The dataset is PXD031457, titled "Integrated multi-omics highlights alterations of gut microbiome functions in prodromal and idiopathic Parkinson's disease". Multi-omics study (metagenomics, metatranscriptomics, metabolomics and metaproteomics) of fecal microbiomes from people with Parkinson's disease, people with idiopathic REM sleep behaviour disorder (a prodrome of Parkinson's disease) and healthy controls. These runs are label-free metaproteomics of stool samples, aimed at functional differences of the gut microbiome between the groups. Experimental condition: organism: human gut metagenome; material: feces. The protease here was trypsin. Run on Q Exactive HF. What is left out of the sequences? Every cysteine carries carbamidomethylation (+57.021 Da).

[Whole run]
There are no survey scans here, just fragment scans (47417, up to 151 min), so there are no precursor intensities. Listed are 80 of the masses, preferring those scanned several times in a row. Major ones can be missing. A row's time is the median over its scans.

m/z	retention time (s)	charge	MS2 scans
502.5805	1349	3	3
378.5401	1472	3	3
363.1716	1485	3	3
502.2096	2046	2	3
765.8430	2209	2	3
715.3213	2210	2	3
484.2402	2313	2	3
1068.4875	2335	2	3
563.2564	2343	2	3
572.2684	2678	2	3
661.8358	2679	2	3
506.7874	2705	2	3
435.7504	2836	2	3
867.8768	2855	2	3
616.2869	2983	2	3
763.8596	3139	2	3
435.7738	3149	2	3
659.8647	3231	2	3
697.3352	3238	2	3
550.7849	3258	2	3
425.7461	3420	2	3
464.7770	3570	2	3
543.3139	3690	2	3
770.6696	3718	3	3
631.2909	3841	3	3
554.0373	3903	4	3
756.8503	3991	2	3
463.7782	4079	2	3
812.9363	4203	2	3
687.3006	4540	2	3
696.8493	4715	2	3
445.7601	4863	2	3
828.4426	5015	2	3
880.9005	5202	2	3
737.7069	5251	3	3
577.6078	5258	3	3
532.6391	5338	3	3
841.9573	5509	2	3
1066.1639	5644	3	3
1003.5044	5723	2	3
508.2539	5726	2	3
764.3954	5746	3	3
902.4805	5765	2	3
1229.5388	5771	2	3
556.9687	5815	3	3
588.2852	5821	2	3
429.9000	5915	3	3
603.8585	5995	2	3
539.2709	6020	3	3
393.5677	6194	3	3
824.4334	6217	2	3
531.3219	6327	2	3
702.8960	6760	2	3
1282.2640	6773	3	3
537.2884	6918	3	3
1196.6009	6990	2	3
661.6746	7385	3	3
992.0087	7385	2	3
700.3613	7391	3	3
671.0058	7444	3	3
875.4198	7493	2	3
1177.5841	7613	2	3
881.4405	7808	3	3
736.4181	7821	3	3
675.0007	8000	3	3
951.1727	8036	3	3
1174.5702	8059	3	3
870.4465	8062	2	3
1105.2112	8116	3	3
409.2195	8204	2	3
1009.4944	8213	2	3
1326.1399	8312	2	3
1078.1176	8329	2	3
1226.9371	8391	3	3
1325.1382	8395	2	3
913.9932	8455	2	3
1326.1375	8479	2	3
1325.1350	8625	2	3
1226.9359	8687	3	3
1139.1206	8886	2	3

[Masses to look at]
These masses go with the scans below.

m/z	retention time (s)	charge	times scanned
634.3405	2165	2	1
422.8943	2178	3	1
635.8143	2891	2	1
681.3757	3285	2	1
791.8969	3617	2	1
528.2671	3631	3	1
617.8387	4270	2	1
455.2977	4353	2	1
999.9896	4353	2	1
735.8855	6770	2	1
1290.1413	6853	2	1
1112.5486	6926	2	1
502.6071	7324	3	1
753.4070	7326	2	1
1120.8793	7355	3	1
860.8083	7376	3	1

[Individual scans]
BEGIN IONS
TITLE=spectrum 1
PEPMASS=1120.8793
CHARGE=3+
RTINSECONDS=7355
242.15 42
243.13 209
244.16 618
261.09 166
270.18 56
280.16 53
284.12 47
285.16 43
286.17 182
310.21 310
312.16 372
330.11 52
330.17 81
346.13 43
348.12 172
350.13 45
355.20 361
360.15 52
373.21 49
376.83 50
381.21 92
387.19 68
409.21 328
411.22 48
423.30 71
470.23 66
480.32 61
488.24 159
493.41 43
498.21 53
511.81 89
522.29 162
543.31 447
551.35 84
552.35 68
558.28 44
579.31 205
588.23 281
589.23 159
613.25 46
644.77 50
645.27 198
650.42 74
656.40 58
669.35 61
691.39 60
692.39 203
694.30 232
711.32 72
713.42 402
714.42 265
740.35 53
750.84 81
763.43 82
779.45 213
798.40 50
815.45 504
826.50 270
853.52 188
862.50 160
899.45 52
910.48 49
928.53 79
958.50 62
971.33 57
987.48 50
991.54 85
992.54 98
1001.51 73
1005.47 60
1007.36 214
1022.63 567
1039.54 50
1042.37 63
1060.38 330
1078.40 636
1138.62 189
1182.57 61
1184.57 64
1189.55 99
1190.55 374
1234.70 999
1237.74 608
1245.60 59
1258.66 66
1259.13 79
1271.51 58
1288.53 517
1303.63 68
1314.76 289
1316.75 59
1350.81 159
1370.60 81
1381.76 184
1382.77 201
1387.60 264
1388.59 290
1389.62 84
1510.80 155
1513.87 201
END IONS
Peak assignments:
244.16,y2 +PK
373.21,y3 +E
543.31,y5 +AV
656.40,y6 +I
713.42,y7 +G
826.50,y8 +I
1022.63,y10 +PV
511.81,y10^2
1234.70,y12 +PD
1381.76,y13 +F
691.39,y13^2
1510.80,y14 +E
488.24,b5
1007.36,b9
1078.40,b10 +A
1288.53,b12 +PI
1387.60,b13 +V
355.20,y3-H2O
470.23,b5-H2O
1060.38,b10-H2O
242.15,int(GIA)
270.18,int(VIG)
284.12,int(DAP)
310.21,int(PIV)
312.16,int(DPV)
330.11,int(ESM-H2O)
330.17,int(DTL)
348.12,int(ESM)
360.15,int(FPD)
387.19,int(GDTL)
409.21,int(PDPV)
423.30,int(PIVL)
480.32,int(PVIGI)
522.29,int(PDPVI)
551.35,int(PVIGIA)
579.31,int(PDPVIG)
1382.77,y13 isotope
Possible identities:
  TGDTLCDEDAPIVLESMEFPDPVIGIAVEPK as its M+3 isotope | 0.99

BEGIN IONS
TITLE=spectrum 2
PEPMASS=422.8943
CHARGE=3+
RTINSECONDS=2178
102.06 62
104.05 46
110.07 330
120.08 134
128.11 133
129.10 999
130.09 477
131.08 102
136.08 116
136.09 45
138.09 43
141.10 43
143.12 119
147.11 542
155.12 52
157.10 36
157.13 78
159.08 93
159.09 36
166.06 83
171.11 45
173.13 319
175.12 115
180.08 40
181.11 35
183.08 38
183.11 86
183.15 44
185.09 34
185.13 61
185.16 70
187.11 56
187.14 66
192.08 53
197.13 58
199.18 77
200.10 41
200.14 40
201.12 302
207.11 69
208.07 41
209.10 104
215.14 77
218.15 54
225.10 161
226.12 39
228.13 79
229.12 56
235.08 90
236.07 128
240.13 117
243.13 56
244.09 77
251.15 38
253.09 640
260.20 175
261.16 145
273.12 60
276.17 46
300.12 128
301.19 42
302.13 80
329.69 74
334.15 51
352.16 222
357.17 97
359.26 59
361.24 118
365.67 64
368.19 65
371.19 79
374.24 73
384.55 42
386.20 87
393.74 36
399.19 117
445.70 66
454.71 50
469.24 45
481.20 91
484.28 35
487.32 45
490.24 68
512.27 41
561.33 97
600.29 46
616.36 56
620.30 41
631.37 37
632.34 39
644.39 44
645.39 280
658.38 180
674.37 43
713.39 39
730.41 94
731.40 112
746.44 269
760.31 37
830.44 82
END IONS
Peak assignments:
147.11,y1 +K
260.20,y2 +L
359.26,y3 +V
561.33,y5 +SD
658.38,y6 +P
329.69,y6^2
393.74,y7^2 +K
384.55,y10^3 +HVE
253.09,b2 +DH
352.16,b3 +V
481.20,b4 +E
454.71,b8^2
129.10,y1-H2O
130.09,y1-NH3
235.08,b2-H2O
334.15,b3-H2O
445.70,b8-H2O^2
225.10,a2
300.12,int(PSD)
302.13,int(SDV)
399.19,int(PSDV)
512.27,int(PSDVL)
102.06,E immonium
110.07,H immonium
Possible identities:
  DHVEKPSDVLK | 0.99

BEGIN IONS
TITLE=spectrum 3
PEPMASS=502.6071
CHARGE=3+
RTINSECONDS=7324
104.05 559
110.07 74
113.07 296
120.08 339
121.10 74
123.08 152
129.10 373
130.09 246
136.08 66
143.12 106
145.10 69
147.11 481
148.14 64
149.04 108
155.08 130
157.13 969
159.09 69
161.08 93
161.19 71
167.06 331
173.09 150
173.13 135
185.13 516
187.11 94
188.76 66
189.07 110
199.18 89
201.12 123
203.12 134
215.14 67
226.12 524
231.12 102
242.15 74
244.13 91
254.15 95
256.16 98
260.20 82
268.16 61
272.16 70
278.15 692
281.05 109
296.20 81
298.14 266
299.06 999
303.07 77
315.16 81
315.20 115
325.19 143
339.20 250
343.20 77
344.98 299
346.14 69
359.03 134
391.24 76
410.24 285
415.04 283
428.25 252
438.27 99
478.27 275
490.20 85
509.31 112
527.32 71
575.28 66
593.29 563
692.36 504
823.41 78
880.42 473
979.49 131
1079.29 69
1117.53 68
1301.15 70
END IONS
Peak assignments:
147.11,y1 +K
278.15,y2 +M
391.24,y3 +I
478.27,y4 +S
593.29,y5 +D
692.36,y6 +V
823.41,y7 +M
880.42,y8 +G
979.49,y9 +V
185.13,b2 +AL
256.16,b3 +A
428.25,b5 +TA
527.32,b6 +V
129.10,y1-H2O
130.09,y1-NH3
575.28,y5-H2O
339.20,b4-H2O
410.24,b5-H2O
509.31,b6-H2O
157.13,a2
145.10,int(AT-CO)
155.08,int(AT-H2O)
161.08,int(GM-CO)
173.09,int(AT)
173.13,int(SI-CO)
189.07,int(GM)
201.12,int(SI)
203.12,int(MV-CO)
226.12,int(ATA-H2O)
231.12,int(MV)
244.13,int(ATA)
254.15,int(TAV-H2O)
272.16,int(TAV)
343.20,int(ATAV)
346.14,int(MVD)
104.05,M immonium
Possible identities:
  ALATAVVGMVDSIMK | 0.99

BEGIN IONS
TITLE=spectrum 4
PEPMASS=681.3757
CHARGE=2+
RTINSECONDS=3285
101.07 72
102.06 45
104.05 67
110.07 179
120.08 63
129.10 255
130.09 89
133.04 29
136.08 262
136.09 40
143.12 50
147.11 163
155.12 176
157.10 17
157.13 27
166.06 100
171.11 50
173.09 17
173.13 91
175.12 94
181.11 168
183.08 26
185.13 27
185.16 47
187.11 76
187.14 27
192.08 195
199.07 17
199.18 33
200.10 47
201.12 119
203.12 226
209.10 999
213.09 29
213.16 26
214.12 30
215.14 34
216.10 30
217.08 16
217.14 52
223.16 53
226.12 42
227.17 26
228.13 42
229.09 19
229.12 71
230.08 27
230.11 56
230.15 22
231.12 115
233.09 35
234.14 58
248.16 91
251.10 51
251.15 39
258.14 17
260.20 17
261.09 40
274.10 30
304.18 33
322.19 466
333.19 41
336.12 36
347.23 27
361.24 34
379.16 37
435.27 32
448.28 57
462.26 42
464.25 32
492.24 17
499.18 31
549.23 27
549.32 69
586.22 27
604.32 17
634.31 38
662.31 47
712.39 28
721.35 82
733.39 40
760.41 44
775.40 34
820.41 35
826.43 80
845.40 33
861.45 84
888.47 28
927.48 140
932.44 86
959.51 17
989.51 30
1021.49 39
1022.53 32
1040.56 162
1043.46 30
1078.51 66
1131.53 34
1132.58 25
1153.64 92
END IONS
Peak assignments:
147.11,y1 +K
248.16,y2 +T
361.24,y3 +L
448.28,y4 +S
549.32,y5 +T
712.39,y6 +Y
826.43,y8 +GG
927.48,y9 +T
1040.56,y10 +I
1153.64,y11 +I
209.10,b2 +AH
322.19,b3 +I
435.27,b4 +I
129.10,y1-H2O
130.09,y1-NH3
230.15,y2-H2O
304.18,b3-H2O
492.24,b10-H2O^2
181.11,a2
173.13,int(SL-CO)
187.14,int(IT-CO)
199.18,int(II-CO)
201.12,int(SL)
215.14,int(IT)
216.10,int(TGG)
223.16,int(HI-CO)
227.17,int(II)
251.15,int(HI)
379.16,int(TGGY)
110.07,H immonium
136.08,Y immonium
Possible identities:
  AHIITGGYTSLTK | 0.99
Probably co-isolated: IGLGGGSVSSVDTGR (2+), giving b2 171.11, y1 175.12, y3 333.19, y6 634.31, y7 721.35, y8 820.41, y11 1021.49, y12 1078.51

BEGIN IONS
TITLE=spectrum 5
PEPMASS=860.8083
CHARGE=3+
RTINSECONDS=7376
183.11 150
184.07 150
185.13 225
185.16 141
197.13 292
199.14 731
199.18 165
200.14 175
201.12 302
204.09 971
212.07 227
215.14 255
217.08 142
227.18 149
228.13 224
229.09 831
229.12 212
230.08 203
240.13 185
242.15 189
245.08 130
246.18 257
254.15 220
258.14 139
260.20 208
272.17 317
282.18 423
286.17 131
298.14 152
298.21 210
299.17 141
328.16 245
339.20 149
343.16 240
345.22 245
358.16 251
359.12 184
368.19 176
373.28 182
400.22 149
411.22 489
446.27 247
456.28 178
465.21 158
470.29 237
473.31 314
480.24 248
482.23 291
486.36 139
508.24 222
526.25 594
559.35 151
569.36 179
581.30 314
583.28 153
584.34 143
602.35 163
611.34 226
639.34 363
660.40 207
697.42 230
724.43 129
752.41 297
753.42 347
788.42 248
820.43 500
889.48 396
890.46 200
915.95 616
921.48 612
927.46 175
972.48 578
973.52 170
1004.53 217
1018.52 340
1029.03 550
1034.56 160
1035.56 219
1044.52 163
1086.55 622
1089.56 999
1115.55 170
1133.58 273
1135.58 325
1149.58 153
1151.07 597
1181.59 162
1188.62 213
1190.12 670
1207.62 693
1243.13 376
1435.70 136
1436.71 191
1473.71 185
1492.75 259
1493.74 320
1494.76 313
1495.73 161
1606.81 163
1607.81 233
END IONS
Peak assignments:
246.18,y2 +VK
473.31,y4 +NL
602.35,y5 +E
788.42,y6 +W
889.48,y7 +T
1018.52,y8 +E
1089.56,y9 +A
1188.62,y10 +V
1473.71,y13 +GNN
199.14,b2 +VV
298.21,b3 +V
456.28,b5 +TG
569.36,b6 +L
697.42,b8 +GA
584.34,y5-H2O
1133.58,y22-NH3^2
Possible identities:
  VVVTGLGALTPVGNNVAETWENLVK | 0.99

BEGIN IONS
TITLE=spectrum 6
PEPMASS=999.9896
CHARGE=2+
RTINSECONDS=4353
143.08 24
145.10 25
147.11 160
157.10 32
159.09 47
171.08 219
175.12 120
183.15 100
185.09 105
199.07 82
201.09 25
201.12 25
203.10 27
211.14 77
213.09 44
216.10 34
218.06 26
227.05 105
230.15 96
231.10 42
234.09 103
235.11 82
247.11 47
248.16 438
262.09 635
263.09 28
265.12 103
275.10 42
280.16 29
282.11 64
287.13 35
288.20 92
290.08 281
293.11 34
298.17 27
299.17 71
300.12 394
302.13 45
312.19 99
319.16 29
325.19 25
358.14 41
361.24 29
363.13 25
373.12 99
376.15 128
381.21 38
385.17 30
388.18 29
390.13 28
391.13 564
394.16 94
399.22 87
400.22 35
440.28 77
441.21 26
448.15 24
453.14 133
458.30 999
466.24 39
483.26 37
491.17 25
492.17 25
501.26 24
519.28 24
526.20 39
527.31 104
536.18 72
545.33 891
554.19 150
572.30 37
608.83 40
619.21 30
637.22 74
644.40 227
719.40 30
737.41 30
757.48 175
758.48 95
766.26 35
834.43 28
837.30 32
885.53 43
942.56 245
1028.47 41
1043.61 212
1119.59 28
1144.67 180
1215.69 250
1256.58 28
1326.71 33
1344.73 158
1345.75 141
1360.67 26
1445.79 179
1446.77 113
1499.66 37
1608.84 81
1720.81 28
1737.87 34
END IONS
Peak assignments:
147.11,y1 +K
248.16,y2 +T
361.24,y3 +I
458.30,y4 +P
545.33,y5 +S
644.40,y6 +V
757.48,y7 +L
885.53,y8 +Q
942.56,y9 +G
1043.61,y10 +T
1215.69,y12 +AT
1344.73,y13 +E
1445.79,y14 +T
1608.84,y15 +Y
1737.87,y16 +E
262.09,b2 +TC
391.13,b3 +E
554.19,b4 +Y
230.15,y2-H2O
440.28,y4-H2O
527.31,y5-H2O
1326.71,y13-H2O
373.12,b3-H2O
536.18,b4-H2O
637.22,b5-H2O
766.26,b6-H2O
837.30,b7-H2O
234.09,a2
363.13,a3
526.20,a4
157.10,int(SP-CO)
183.15,int(PI-CO)
185.09,int(SP)
201.09,int(EA)
203.10,int(TT)
211.14,int(PI)
213.09,int(TE-H2O)
231.10,int(TE)
247.11,int(YT-H2O)
265.12,int(YT)
275.10,int(EY-H2O)
280.16,int(SPI-H2O)
287.13,int(TGQ)
290.08,int(CE)
293.11,int(EY)
298.17,int(SPI)
299.17,int(GQL)
302.13,int(TEA)
312.19,int(PIT)
376.15,int(EYT-H2O)
388.18,int(TTGQ)
394.16,int(EYT)
399.22,int(SPIT)
400.22,int(TGQL)
453.14,int(CEY)
Possible identities:
  TCEYTEATTGQLVSPITK | 0.99

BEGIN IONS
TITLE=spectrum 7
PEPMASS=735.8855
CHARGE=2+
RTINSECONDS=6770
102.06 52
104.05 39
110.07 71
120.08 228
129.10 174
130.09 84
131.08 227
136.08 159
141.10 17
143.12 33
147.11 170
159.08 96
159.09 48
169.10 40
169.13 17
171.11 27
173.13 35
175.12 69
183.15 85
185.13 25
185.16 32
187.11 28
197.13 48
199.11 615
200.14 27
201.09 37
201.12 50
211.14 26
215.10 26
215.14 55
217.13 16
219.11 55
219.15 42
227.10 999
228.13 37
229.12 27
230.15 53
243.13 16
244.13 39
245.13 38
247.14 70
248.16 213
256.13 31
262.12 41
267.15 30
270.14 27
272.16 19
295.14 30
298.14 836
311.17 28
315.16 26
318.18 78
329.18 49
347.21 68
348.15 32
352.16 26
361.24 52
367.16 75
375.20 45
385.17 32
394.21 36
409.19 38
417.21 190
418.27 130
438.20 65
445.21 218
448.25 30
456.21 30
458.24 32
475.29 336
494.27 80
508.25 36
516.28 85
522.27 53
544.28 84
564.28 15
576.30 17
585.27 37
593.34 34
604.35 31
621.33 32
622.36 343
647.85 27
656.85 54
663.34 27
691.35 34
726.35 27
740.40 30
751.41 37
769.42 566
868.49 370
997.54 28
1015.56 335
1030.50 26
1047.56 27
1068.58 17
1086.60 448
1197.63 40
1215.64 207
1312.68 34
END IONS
Peak assignments:
147.11,y1 +K
248.16,y2 +T
361.24,y3 +L
418.27,y4 +G
475.29,y5 +G
622.36,y6 +F
769.42,y7 +F
868.49,y8 +V
1015.56,y9 +F
1086.60,y10 +A
1215.64,y11 +E
1312.68,y12 +P
656.85,y12^2
159.08,b2 +SA
256.13,b3 +P
385.17,b4 +E
456.21,b5 +A
129.10,y1-H2O
130.09,y1-NH3
230.15,y2-H2O
604.35,y6-H2O
751.41,y7-H2O
1068.58,y10-H2O
1197.63,y11-H2O
647.85,y12-H2O^2
367.16,b4-H2O
438.20,b5-H2O
585.27,b6-H2O
131.08,a2
228.13,a3
141.10,int(AP-CO)
143.12,int(GL-CO)
169.10,int(AP)
171.11,int(GL)
197.13,int(LT-H2O)
199.11,int(PE-CO)
201.09,int(EA)
215.14,int(LT)
219.11,int(AF)
219.15,int(FV-CO)
227.10,int(PE)
247.14,int(FV)
262.12,int(FGG)
267.15,int(FF-CO)
295.14,int(FF)
298.14,int(APE)
318.18,int(AFV)
329.18,int(GGLT)
348.15,int(EAF)
352.16,int(FFG)
375.20,int(FGGL)
394.21,int(FVF)
409.19,int(FFGG)
445.21,int(PEAF)
544.28,int(PEAFV)
691.35,int(PEAFVF)
102.06,E immonium
120.08,F immonium
Possible identities:
  SAPEAFVFFGGLTK | 0.99

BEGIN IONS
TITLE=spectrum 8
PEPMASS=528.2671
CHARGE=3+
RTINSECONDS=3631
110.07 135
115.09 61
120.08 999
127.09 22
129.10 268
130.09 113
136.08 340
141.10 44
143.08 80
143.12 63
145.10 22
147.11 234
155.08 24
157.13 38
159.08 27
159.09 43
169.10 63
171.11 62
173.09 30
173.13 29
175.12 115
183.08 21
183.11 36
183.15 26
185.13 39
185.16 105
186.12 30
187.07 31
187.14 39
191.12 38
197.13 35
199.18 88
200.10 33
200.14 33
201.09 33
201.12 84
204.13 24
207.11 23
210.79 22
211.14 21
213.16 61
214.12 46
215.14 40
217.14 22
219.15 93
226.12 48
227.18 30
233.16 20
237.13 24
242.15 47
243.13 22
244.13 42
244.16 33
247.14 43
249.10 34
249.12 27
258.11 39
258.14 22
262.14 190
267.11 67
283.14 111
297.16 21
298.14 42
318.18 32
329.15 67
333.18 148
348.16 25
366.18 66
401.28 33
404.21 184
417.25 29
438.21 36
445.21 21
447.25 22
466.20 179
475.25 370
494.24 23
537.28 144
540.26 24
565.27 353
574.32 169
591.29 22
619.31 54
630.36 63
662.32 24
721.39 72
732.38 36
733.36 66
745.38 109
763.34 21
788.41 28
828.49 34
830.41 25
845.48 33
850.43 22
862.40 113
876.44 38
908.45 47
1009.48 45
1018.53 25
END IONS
Peak assignments:
147.11,y1 +K
262.14,y2 +D
333.18,y3 +A
404.21,y4 +A
475.25,y5 +A
574.32,y6 +V
721.39,y7 +F
850.43,y8 +E
1018.53,y10 +PA
200.10,b2 +AQ
329.15,b3 +E
466.20,b4 +H
565.27,b5 +V
662.32,b6 +P
733.36,b7 +A
862.40,b8 +E
1009.48,b9 +F
129.10,y1-H2O
130.09,y1-NH3
244.13,y2-H2O
183.08,b2-NH3
438.21,a4
537.28,a5
115.09,int(AA-CO)
141.10,int(PA-CO)
143.08,int(AA)
143.12,int(VA-CO)
159.08,int(AD-CO)
169.10,int(PA)
171.11,int(VA)
173.09,int(AE-CO)
187.07,int(AD)
197.13,int(VP)
201.09,int(AE)
214.12,int(AAA)
219.15,int(FV-CO)
237.13,int(HV)
242.15,int(VAA)
247.14,int(FV)
249.10,int(EH-H2O)
258.11,int(QE)
267.11,int(EH)
298.14,int(PAE)
318.18,int(FVA)
366.18,int(EHV)
445.21,int(PAEF)
494.24,int(QEHV)
110.07,H immonium
120.08,F immonium
Possible identities:
  AQEHVPAEFVAAADK | 0.99

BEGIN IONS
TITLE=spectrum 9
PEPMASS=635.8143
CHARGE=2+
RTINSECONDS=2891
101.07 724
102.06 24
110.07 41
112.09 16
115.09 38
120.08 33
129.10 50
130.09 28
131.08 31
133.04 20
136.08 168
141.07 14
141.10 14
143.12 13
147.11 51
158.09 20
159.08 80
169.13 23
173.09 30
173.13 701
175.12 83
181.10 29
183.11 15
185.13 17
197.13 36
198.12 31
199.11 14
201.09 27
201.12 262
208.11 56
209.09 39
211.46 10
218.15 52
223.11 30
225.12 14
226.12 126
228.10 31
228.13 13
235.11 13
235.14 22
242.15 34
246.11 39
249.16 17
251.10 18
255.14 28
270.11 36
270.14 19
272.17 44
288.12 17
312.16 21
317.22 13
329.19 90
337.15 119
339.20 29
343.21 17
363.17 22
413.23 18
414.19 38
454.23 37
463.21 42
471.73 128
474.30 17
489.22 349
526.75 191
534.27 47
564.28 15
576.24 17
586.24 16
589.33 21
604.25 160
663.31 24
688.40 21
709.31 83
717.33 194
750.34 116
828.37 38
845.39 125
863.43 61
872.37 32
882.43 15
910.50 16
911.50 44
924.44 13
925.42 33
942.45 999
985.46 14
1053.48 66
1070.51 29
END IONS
Peak assignments:
175.12,y1 +R
272.17,y2 +P
489.22,y4 +CG
604.25,y5 +D
717.33,y6 +L
845.39,y7 +Q
471.73,y8^2 +P
1070.51,y9 +Q
201.12,b2 +SL
158.09,y1-NH3
255.14,y2-NH3
312.16,y3-NH3
586.24,y5-H2O
828.37,y7-NH3
414.19,y7-H2O^2
463.21,y8-NH3^2
1053.48,y9-NH3
526.75,y9-H2O^2
183.11,b2-H2O
925.42,b8-NH3
173.13,a2
198.12,int(QP-CO)
226.12,int(QP)
242.15,int(LQ)
339.20,int(LQP)
454.23,int(PQLD)
101.07,Q immonium
112.09,R-NH3 immonium
133.04,C(cam) immonium
Possible identities:
  SLQPQLDCGPR | 0.99

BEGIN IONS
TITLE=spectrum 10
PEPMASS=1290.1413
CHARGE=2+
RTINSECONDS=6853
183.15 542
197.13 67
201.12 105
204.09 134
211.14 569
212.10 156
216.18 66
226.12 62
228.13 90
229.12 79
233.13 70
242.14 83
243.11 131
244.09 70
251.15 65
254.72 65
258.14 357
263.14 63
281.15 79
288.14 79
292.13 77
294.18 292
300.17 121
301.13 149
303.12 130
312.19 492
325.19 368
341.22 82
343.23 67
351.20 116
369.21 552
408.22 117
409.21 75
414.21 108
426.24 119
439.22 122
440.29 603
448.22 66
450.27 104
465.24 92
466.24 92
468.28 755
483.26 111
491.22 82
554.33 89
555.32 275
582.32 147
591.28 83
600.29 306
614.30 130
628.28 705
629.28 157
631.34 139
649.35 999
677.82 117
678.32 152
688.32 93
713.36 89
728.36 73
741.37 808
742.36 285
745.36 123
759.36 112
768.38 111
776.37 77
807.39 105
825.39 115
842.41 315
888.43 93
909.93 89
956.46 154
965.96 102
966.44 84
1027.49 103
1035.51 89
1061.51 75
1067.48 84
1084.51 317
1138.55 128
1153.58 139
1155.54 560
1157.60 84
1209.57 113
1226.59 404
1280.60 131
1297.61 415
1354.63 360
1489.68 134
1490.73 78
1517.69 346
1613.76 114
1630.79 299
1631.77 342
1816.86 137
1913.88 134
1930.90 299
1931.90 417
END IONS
Peak assignments:
281.15,y2 +VY
439.22,y4 +TG
649.35,y6 +PL
491.22,b4
628.28,b5 +H
741.37,b6 +I
842.41,b7 +T
956.46,b8 +N
1084.51,b9 +Q
1155.54,b10 +A
1226.59,b11 +A
1297.61,b12 +A
1354.63,b13 +G
677.82,b13^2
1517.69,b14 +Y
759.36,b14^2
1630.79,b15 +L
1816.86,b16 +W
1930.90,b17 +N
965.96,b17^2
263.14,y2-H2O
631.34,y6-H2O
825.39,b7-NH3
1067.48,b9-NH3
1209.57,b11-NH3
1280.60,b12-NH3
1613.76,b15-NH3
807.39,b15-NH3^2
1913.88,b17-NH3
600.29,a5
258.14,int(TGV)
292.13,int(AGY)
294.18,int(PLT-H2O)
312.19,int(PLT)
325.19,int(NPL)
369.21,int(PLTG)
414.21,int(LWN)
426.24,int(NPLT)
466.24,int(HITN)
468.28,int(PLTGV)
678.32,b13^2 isotope
1931.90,b17 isotope
Possible identities:
  FTNQHITNQAAAGYLWNPLTGVY | 0.99

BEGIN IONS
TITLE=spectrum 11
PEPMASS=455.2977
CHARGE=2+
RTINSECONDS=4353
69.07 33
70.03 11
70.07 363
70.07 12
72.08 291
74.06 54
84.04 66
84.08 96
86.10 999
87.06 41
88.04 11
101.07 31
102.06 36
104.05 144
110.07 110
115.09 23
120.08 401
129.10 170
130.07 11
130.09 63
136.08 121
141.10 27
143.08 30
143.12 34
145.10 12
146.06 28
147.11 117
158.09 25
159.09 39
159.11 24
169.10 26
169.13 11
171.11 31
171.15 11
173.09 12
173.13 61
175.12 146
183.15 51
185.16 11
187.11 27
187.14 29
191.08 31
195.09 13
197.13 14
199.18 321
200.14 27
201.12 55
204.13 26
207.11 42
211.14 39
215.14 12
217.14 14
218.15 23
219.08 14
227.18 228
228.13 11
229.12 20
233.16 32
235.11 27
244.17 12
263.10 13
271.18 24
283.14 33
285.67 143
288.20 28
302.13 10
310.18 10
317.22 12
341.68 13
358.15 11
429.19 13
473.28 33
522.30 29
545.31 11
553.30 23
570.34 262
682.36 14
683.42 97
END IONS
Peak assignments:
175.12,y1 +R
288.20,y2 +L
473.28,y4 +AN
570.34,y5 +P
285.67,y5^2
683.42,y6 +L
227.18,b2 +IL
158.09,y1-NH3
271.18,y2-NH3
553.30,y5-NH3
199.18,a2
141.10,int(PA-CO)
169.10,int(PA)
183.15,int(LP-CO)
200.14,int(NL-CO)
211.14,int(LP)
228.13,int(NL)
283.14,int(PAN)
70.07,P immonium
86.10,L/I immonium
87.06,N immonium
Possible identities:
  ILLPANLR | 0.30
  LILPANLR | 0.30
  ILLPANIR | 0.30

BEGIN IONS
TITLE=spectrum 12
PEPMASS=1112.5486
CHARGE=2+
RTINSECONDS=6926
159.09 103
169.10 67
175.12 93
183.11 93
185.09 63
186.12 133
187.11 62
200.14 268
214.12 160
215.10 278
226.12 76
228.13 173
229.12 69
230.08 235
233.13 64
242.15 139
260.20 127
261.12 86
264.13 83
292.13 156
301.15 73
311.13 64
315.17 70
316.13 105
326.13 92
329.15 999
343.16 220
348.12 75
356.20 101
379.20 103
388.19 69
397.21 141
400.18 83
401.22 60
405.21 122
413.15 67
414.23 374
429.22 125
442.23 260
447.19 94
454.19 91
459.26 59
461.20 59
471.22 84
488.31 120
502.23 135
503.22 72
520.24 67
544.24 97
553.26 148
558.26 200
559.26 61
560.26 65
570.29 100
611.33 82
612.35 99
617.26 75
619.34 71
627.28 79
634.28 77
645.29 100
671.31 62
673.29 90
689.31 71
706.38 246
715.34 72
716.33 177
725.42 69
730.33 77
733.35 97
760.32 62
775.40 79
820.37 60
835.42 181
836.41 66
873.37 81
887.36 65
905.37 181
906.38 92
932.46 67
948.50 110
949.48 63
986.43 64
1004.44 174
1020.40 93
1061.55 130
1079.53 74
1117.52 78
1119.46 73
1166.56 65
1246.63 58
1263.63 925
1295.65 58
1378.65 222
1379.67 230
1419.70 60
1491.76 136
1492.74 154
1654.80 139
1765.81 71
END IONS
Peak assignments:
260.20,y2 +LK
488.31,y4 +EV
619.34,y5 +M
706.38,y6 +S
835.42,y7 +E
948.50,y8 +I
1079.53,y9 +M
1166.56,y10 +S
1263.63,y11 +P
1378.65,y12 +D
1491.76,y13 +L
1654.80,y14 +Y
215.10,b2 +VD
329.15,b3 +N
442.23,b4 +I
570.29,b5 +Q
733.35,b6 +Y
1765.81,y15-NH3
311.13,b3-H2O
553.26,b5-NH3
715.34,b6-H2O
716.33,b6-NH3
187.11,a2
301.15,a3
414.23,a4
316.13,int(PSM)
343.16,int(DNI)
348.12,int(ESM)
405.21,int(IQY)
447.19,int(SMEV)
461.20,int(SMIE)
471.22,int(DNIQ)
520.24,int(QYLD)
558.26,int(PSMIE)
645.29,int(PSMIES)
1379.67,y12 isotope
Possible identities:
  VDNIQYLDPSMIESMEVLK | 0.99

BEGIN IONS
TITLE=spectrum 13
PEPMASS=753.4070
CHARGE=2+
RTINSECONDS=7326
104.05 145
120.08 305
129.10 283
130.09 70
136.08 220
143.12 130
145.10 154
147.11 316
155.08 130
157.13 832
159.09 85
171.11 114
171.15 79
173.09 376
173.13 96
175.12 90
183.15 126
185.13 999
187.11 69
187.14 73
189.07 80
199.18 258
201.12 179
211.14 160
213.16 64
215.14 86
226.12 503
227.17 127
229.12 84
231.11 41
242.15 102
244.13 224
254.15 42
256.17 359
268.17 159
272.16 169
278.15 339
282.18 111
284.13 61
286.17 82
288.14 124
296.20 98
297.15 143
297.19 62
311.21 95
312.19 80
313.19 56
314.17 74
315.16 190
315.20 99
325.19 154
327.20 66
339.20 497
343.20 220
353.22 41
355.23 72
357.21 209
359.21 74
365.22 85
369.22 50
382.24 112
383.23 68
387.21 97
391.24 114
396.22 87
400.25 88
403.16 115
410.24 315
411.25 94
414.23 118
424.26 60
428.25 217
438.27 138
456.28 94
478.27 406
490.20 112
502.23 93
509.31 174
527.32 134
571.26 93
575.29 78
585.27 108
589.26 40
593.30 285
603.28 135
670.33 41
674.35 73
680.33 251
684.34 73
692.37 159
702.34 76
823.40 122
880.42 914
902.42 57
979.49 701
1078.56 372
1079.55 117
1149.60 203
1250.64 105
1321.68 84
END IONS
The same neutral mass as scan 3, at another charge and at about the same time. The peaks in common include that scan's y2, y3, y4, y5, y6, y7, y8 and y9.
Peak assignments:
147.11,y1 +K
278.15,y2 +M
391.24,y3 +I
478.27,y4 +S
593.30,y5 +D
692.37,y6 +V
823.40,y7 +M
880.42,y8 +G
979.49,y9 +V
1078.56,y10 +V
1149.60,y11 +A
1250.64,y12 +T
1321.68,y13 +A
185.13,b2 +AL
256.17,b3 +A
357.21,b4 +T
428.25,b5 +A
527.32,b6 +V
129.10,y1-H2O
130.09,y1-NH3
575.29,y5-H2O
674.35,y6-H2O
339.20,b4-H2O
410.24,b5-H2O
509.31,b6-H2O
157.13,a2
400.25,a5
143.12,int(AV-CO)
145.10,int(AT-CO)
155.08,int(AT-H2O)
171.11,int(AV)
173.09,int(AT)
173.13,int(SI-CO)
189.07,int(GM)
201.12,int(SI)
226.12,int(ATA-H2O)
231.11,int(MV)
244.13,int(ATA)
254.15,int(TAV-H2O)
268.17,int(LAT-H2O)
272.16,int(TAV)
286.17,int(LAT)
288.14,int(VGM)
327.20,int(AVVG)
343.20,int(ATAV)
387.21,int(VVGM)
403.16,int(GMVD)
104.05,M immonium
Possible identities:
  ALATAVVGMVDSIMK | 0.99

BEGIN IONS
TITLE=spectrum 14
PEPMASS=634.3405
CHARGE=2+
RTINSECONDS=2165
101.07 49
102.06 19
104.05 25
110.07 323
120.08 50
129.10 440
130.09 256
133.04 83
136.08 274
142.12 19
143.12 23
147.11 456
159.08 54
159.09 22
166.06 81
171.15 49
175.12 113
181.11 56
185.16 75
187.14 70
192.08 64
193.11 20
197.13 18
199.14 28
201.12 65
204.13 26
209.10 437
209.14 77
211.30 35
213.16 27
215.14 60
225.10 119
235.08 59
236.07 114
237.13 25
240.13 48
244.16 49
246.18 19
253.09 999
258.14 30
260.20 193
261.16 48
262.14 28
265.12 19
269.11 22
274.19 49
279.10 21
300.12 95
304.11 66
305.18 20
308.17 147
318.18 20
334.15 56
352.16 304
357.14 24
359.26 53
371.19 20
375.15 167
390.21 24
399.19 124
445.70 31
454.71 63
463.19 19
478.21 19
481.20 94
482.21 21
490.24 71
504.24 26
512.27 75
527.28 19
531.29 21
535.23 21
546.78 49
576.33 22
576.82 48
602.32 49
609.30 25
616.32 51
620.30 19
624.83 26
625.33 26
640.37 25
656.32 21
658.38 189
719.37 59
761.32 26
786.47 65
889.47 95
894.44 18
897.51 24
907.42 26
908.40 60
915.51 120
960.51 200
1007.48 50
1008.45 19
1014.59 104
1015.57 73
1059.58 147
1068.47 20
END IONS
Peak assignments:
147.11,y1 +K
260.20,y2 +L
359.26,y3 +V
658.38,y6 +PSD
786.47,y7 +K
915.51,y8 +E
1014.59,y9 +V
576.33,y10^2 +H
253.09,b2 +DH
352.16,b3 +V
481.20,b4 +E
609.30,b5 +K
908.40,b8 +PSD
454.71,b8^2
1007.48,b9 +V
504.24,b9^2
129.10,y1-H2O
130.09,y1-NH3
640.37,y6-H2O
897.51,y8-H2O
235.08,b2-H2O
334.15,b3-H2O
463.19,b4-H2O
445.70,b8-H2O^2
225.10,a2
624.83,parent-H2O^2
625.33,parent-NH3^2
185.16,int(VL-CO)
209.14,int(HV-CO)
213.16,int(VL)
237.13,int(HV)
240.13,int(EK-H2O)
258.14,int(EK)
300.12,int(PSD)
399.19,int(PSDV)
512.27,int(PSDVL)
102.06,E immonium
110.07,H immonium
576.82,y10^2 isotope
Possible identities:
  DHVEKPSDVLK as its M+1 isotope | 0.99

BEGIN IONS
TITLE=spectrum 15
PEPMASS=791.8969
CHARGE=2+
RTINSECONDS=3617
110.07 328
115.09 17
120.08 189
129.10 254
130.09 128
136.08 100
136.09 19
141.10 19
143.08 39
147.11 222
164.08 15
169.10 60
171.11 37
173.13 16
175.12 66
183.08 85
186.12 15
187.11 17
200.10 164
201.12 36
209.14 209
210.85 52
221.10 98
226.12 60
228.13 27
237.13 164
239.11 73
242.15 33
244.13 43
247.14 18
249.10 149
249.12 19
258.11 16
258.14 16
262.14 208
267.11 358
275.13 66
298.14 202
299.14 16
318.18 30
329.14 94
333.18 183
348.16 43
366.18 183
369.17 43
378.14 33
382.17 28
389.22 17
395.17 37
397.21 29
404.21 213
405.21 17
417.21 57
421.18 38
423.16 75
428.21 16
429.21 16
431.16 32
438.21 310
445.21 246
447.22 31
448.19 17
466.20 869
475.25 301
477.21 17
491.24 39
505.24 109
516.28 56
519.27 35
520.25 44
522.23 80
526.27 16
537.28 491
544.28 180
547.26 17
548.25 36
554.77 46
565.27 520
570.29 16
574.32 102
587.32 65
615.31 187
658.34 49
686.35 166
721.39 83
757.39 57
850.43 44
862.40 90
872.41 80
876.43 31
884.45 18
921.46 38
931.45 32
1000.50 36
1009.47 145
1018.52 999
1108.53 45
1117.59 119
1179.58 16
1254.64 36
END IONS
Same neutral mass as scan 8, in a different charge state and at about the same time. The peaks in common include scan 8's y2, y3, y4, y5, y6, y7, y8 and y10.
Peak assignments:
147.11,y1 +K
262.14,y2 +D
333.18,y3 +A
404.21,y4 +A
475.25,y5 +A
574.32,y6 +V
721.39,y7 +F
850.43,y8 +E
921.46,y9 +A
1018.52,y10 +P
1117.59,y11 +V
1254.64,y12 +H
200.10,b2 +AQ
329.14,b3 +E
466.20,b4 +H
565.27,b5 +V
862.40,b8 +PAE
1009.47,b9 +F
505.24,b9^2
554.77,b10^2 +V
1179.58,b11 +A
129.10,y1-H2O
130.09,y1-NH3
244.13,y2-H2O
1000.50,y10-H2O
183.08,b2-NH3
448.19,b4-H2O
547.26,b5-H2O
548.25,b5-NH3
438.21,a4
537.28,a5
115.09,int(AA-CO)
141.10,int(PA-CO)
143.08,int(AA)
169.10,int(PA)
171.11,int(VA)
209.14,int(HV-CO)
237.13,int(HV)
239.11,int(EH-CO)
242.15,int(VAA)
247.14,int(FV)
249.10,int(EH-H2O)
267.11,int(EH)
298.14,int(PAE)
318.18,int(FVA)
366.18,int(EHV)
389.22,int(FVAA)
395.17,int(QEH)
397.21,int(VPAE)
445.21,int(PAEF)
447.22,int(AEFV)
544.28,int(PAEFV)
615.31,int(PAEFVA)
110.07,H immonium
120.08,F immonium
Possible identities:
  AQEHVPAEFVAAADK | 0.99

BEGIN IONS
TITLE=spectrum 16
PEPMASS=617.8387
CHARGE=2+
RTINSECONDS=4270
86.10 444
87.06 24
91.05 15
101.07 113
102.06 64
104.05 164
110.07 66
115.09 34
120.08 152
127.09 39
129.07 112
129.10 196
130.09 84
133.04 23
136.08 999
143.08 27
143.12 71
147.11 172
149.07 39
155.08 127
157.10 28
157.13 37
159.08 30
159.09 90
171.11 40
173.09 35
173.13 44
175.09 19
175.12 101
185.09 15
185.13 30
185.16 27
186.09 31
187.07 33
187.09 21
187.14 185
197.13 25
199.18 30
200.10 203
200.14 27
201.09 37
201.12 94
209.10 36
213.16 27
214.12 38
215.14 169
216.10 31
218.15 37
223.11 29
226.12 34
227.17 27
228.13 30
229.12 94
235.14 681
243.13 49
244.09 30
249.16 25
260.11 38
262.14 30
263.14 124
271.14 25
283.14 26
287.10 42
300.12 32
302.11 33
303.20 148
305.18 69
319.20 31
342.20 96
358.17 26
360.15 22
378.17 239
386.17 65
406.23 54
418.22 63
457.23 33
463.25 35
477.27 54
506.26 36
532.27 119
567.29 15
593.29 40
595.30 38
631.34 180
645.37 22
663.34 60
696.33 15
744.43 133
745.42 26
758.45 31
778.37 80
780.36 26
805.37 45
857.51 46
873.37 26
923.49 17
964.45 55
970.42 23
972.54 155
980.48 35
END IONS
Peak assignments:
147.11,y1 +K
303.20,y3 +GV
532.27,y5 +ND
631.34,y6 +V
744.43,y7 +I
857.51,y8 +L
972.54,y9 +D
263.14,b2 +YV
378.17,b3 +D
129.10,y1-H2O
130.09,y1-NH3
360.15,b3-H2O
235.14,a2
157.10,int(GV)
185.16,int(IV-CO)
199.18,int(LI-CO)
201.12,int(DL-CO)
213.16,int(IV)
214.12,int(VN)
227.17,int(LI)
229.12,int(DL)
287.10,int(NDG)
342.20,int(DLI)
386.17,int(VNDG)
86.10,L/I immonium
87.06,N immonium
136.08,Y immonium
Possible identities:
  YVDLIVNDGVK | 0.99

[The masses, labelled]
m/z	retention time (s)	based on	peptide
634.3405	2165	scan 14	DHVEKPSDVLK as its M+1 isotope
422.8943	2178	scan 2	DHVEKPSDVLK
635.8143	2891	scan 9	SLQPQLDCGPR
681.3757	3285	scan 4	AHIITGGYTSLTK
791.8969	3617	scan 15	AQEHVPAEFVAAADK
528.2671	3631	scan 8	AQEHVPAEFVAAADK
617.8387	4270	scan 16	YVDLIVNDGVK
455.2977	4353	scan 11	ILLPANLR (I or L uncertain)
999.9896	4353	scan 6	TCEYTEATTGQLVSPITK
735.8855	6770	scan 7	SAPEAFVFFGGLTK
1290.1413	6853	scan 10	FTNQHITNQAAAGYLWNPLTGVY
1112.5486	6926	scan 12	VDNIQYLDPSMIESMEVLK
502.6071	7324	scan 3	ALATAVVGMVDSIMK
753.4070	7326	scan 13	ALATAVVGMVDSIMK
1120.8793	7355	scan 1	TGDTLCDEDAPIVLESMEFPDPVIGIAVEPK as its M+3 isotope
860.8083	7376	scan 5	VVVTGLGALTPVGNNVAETWENLVK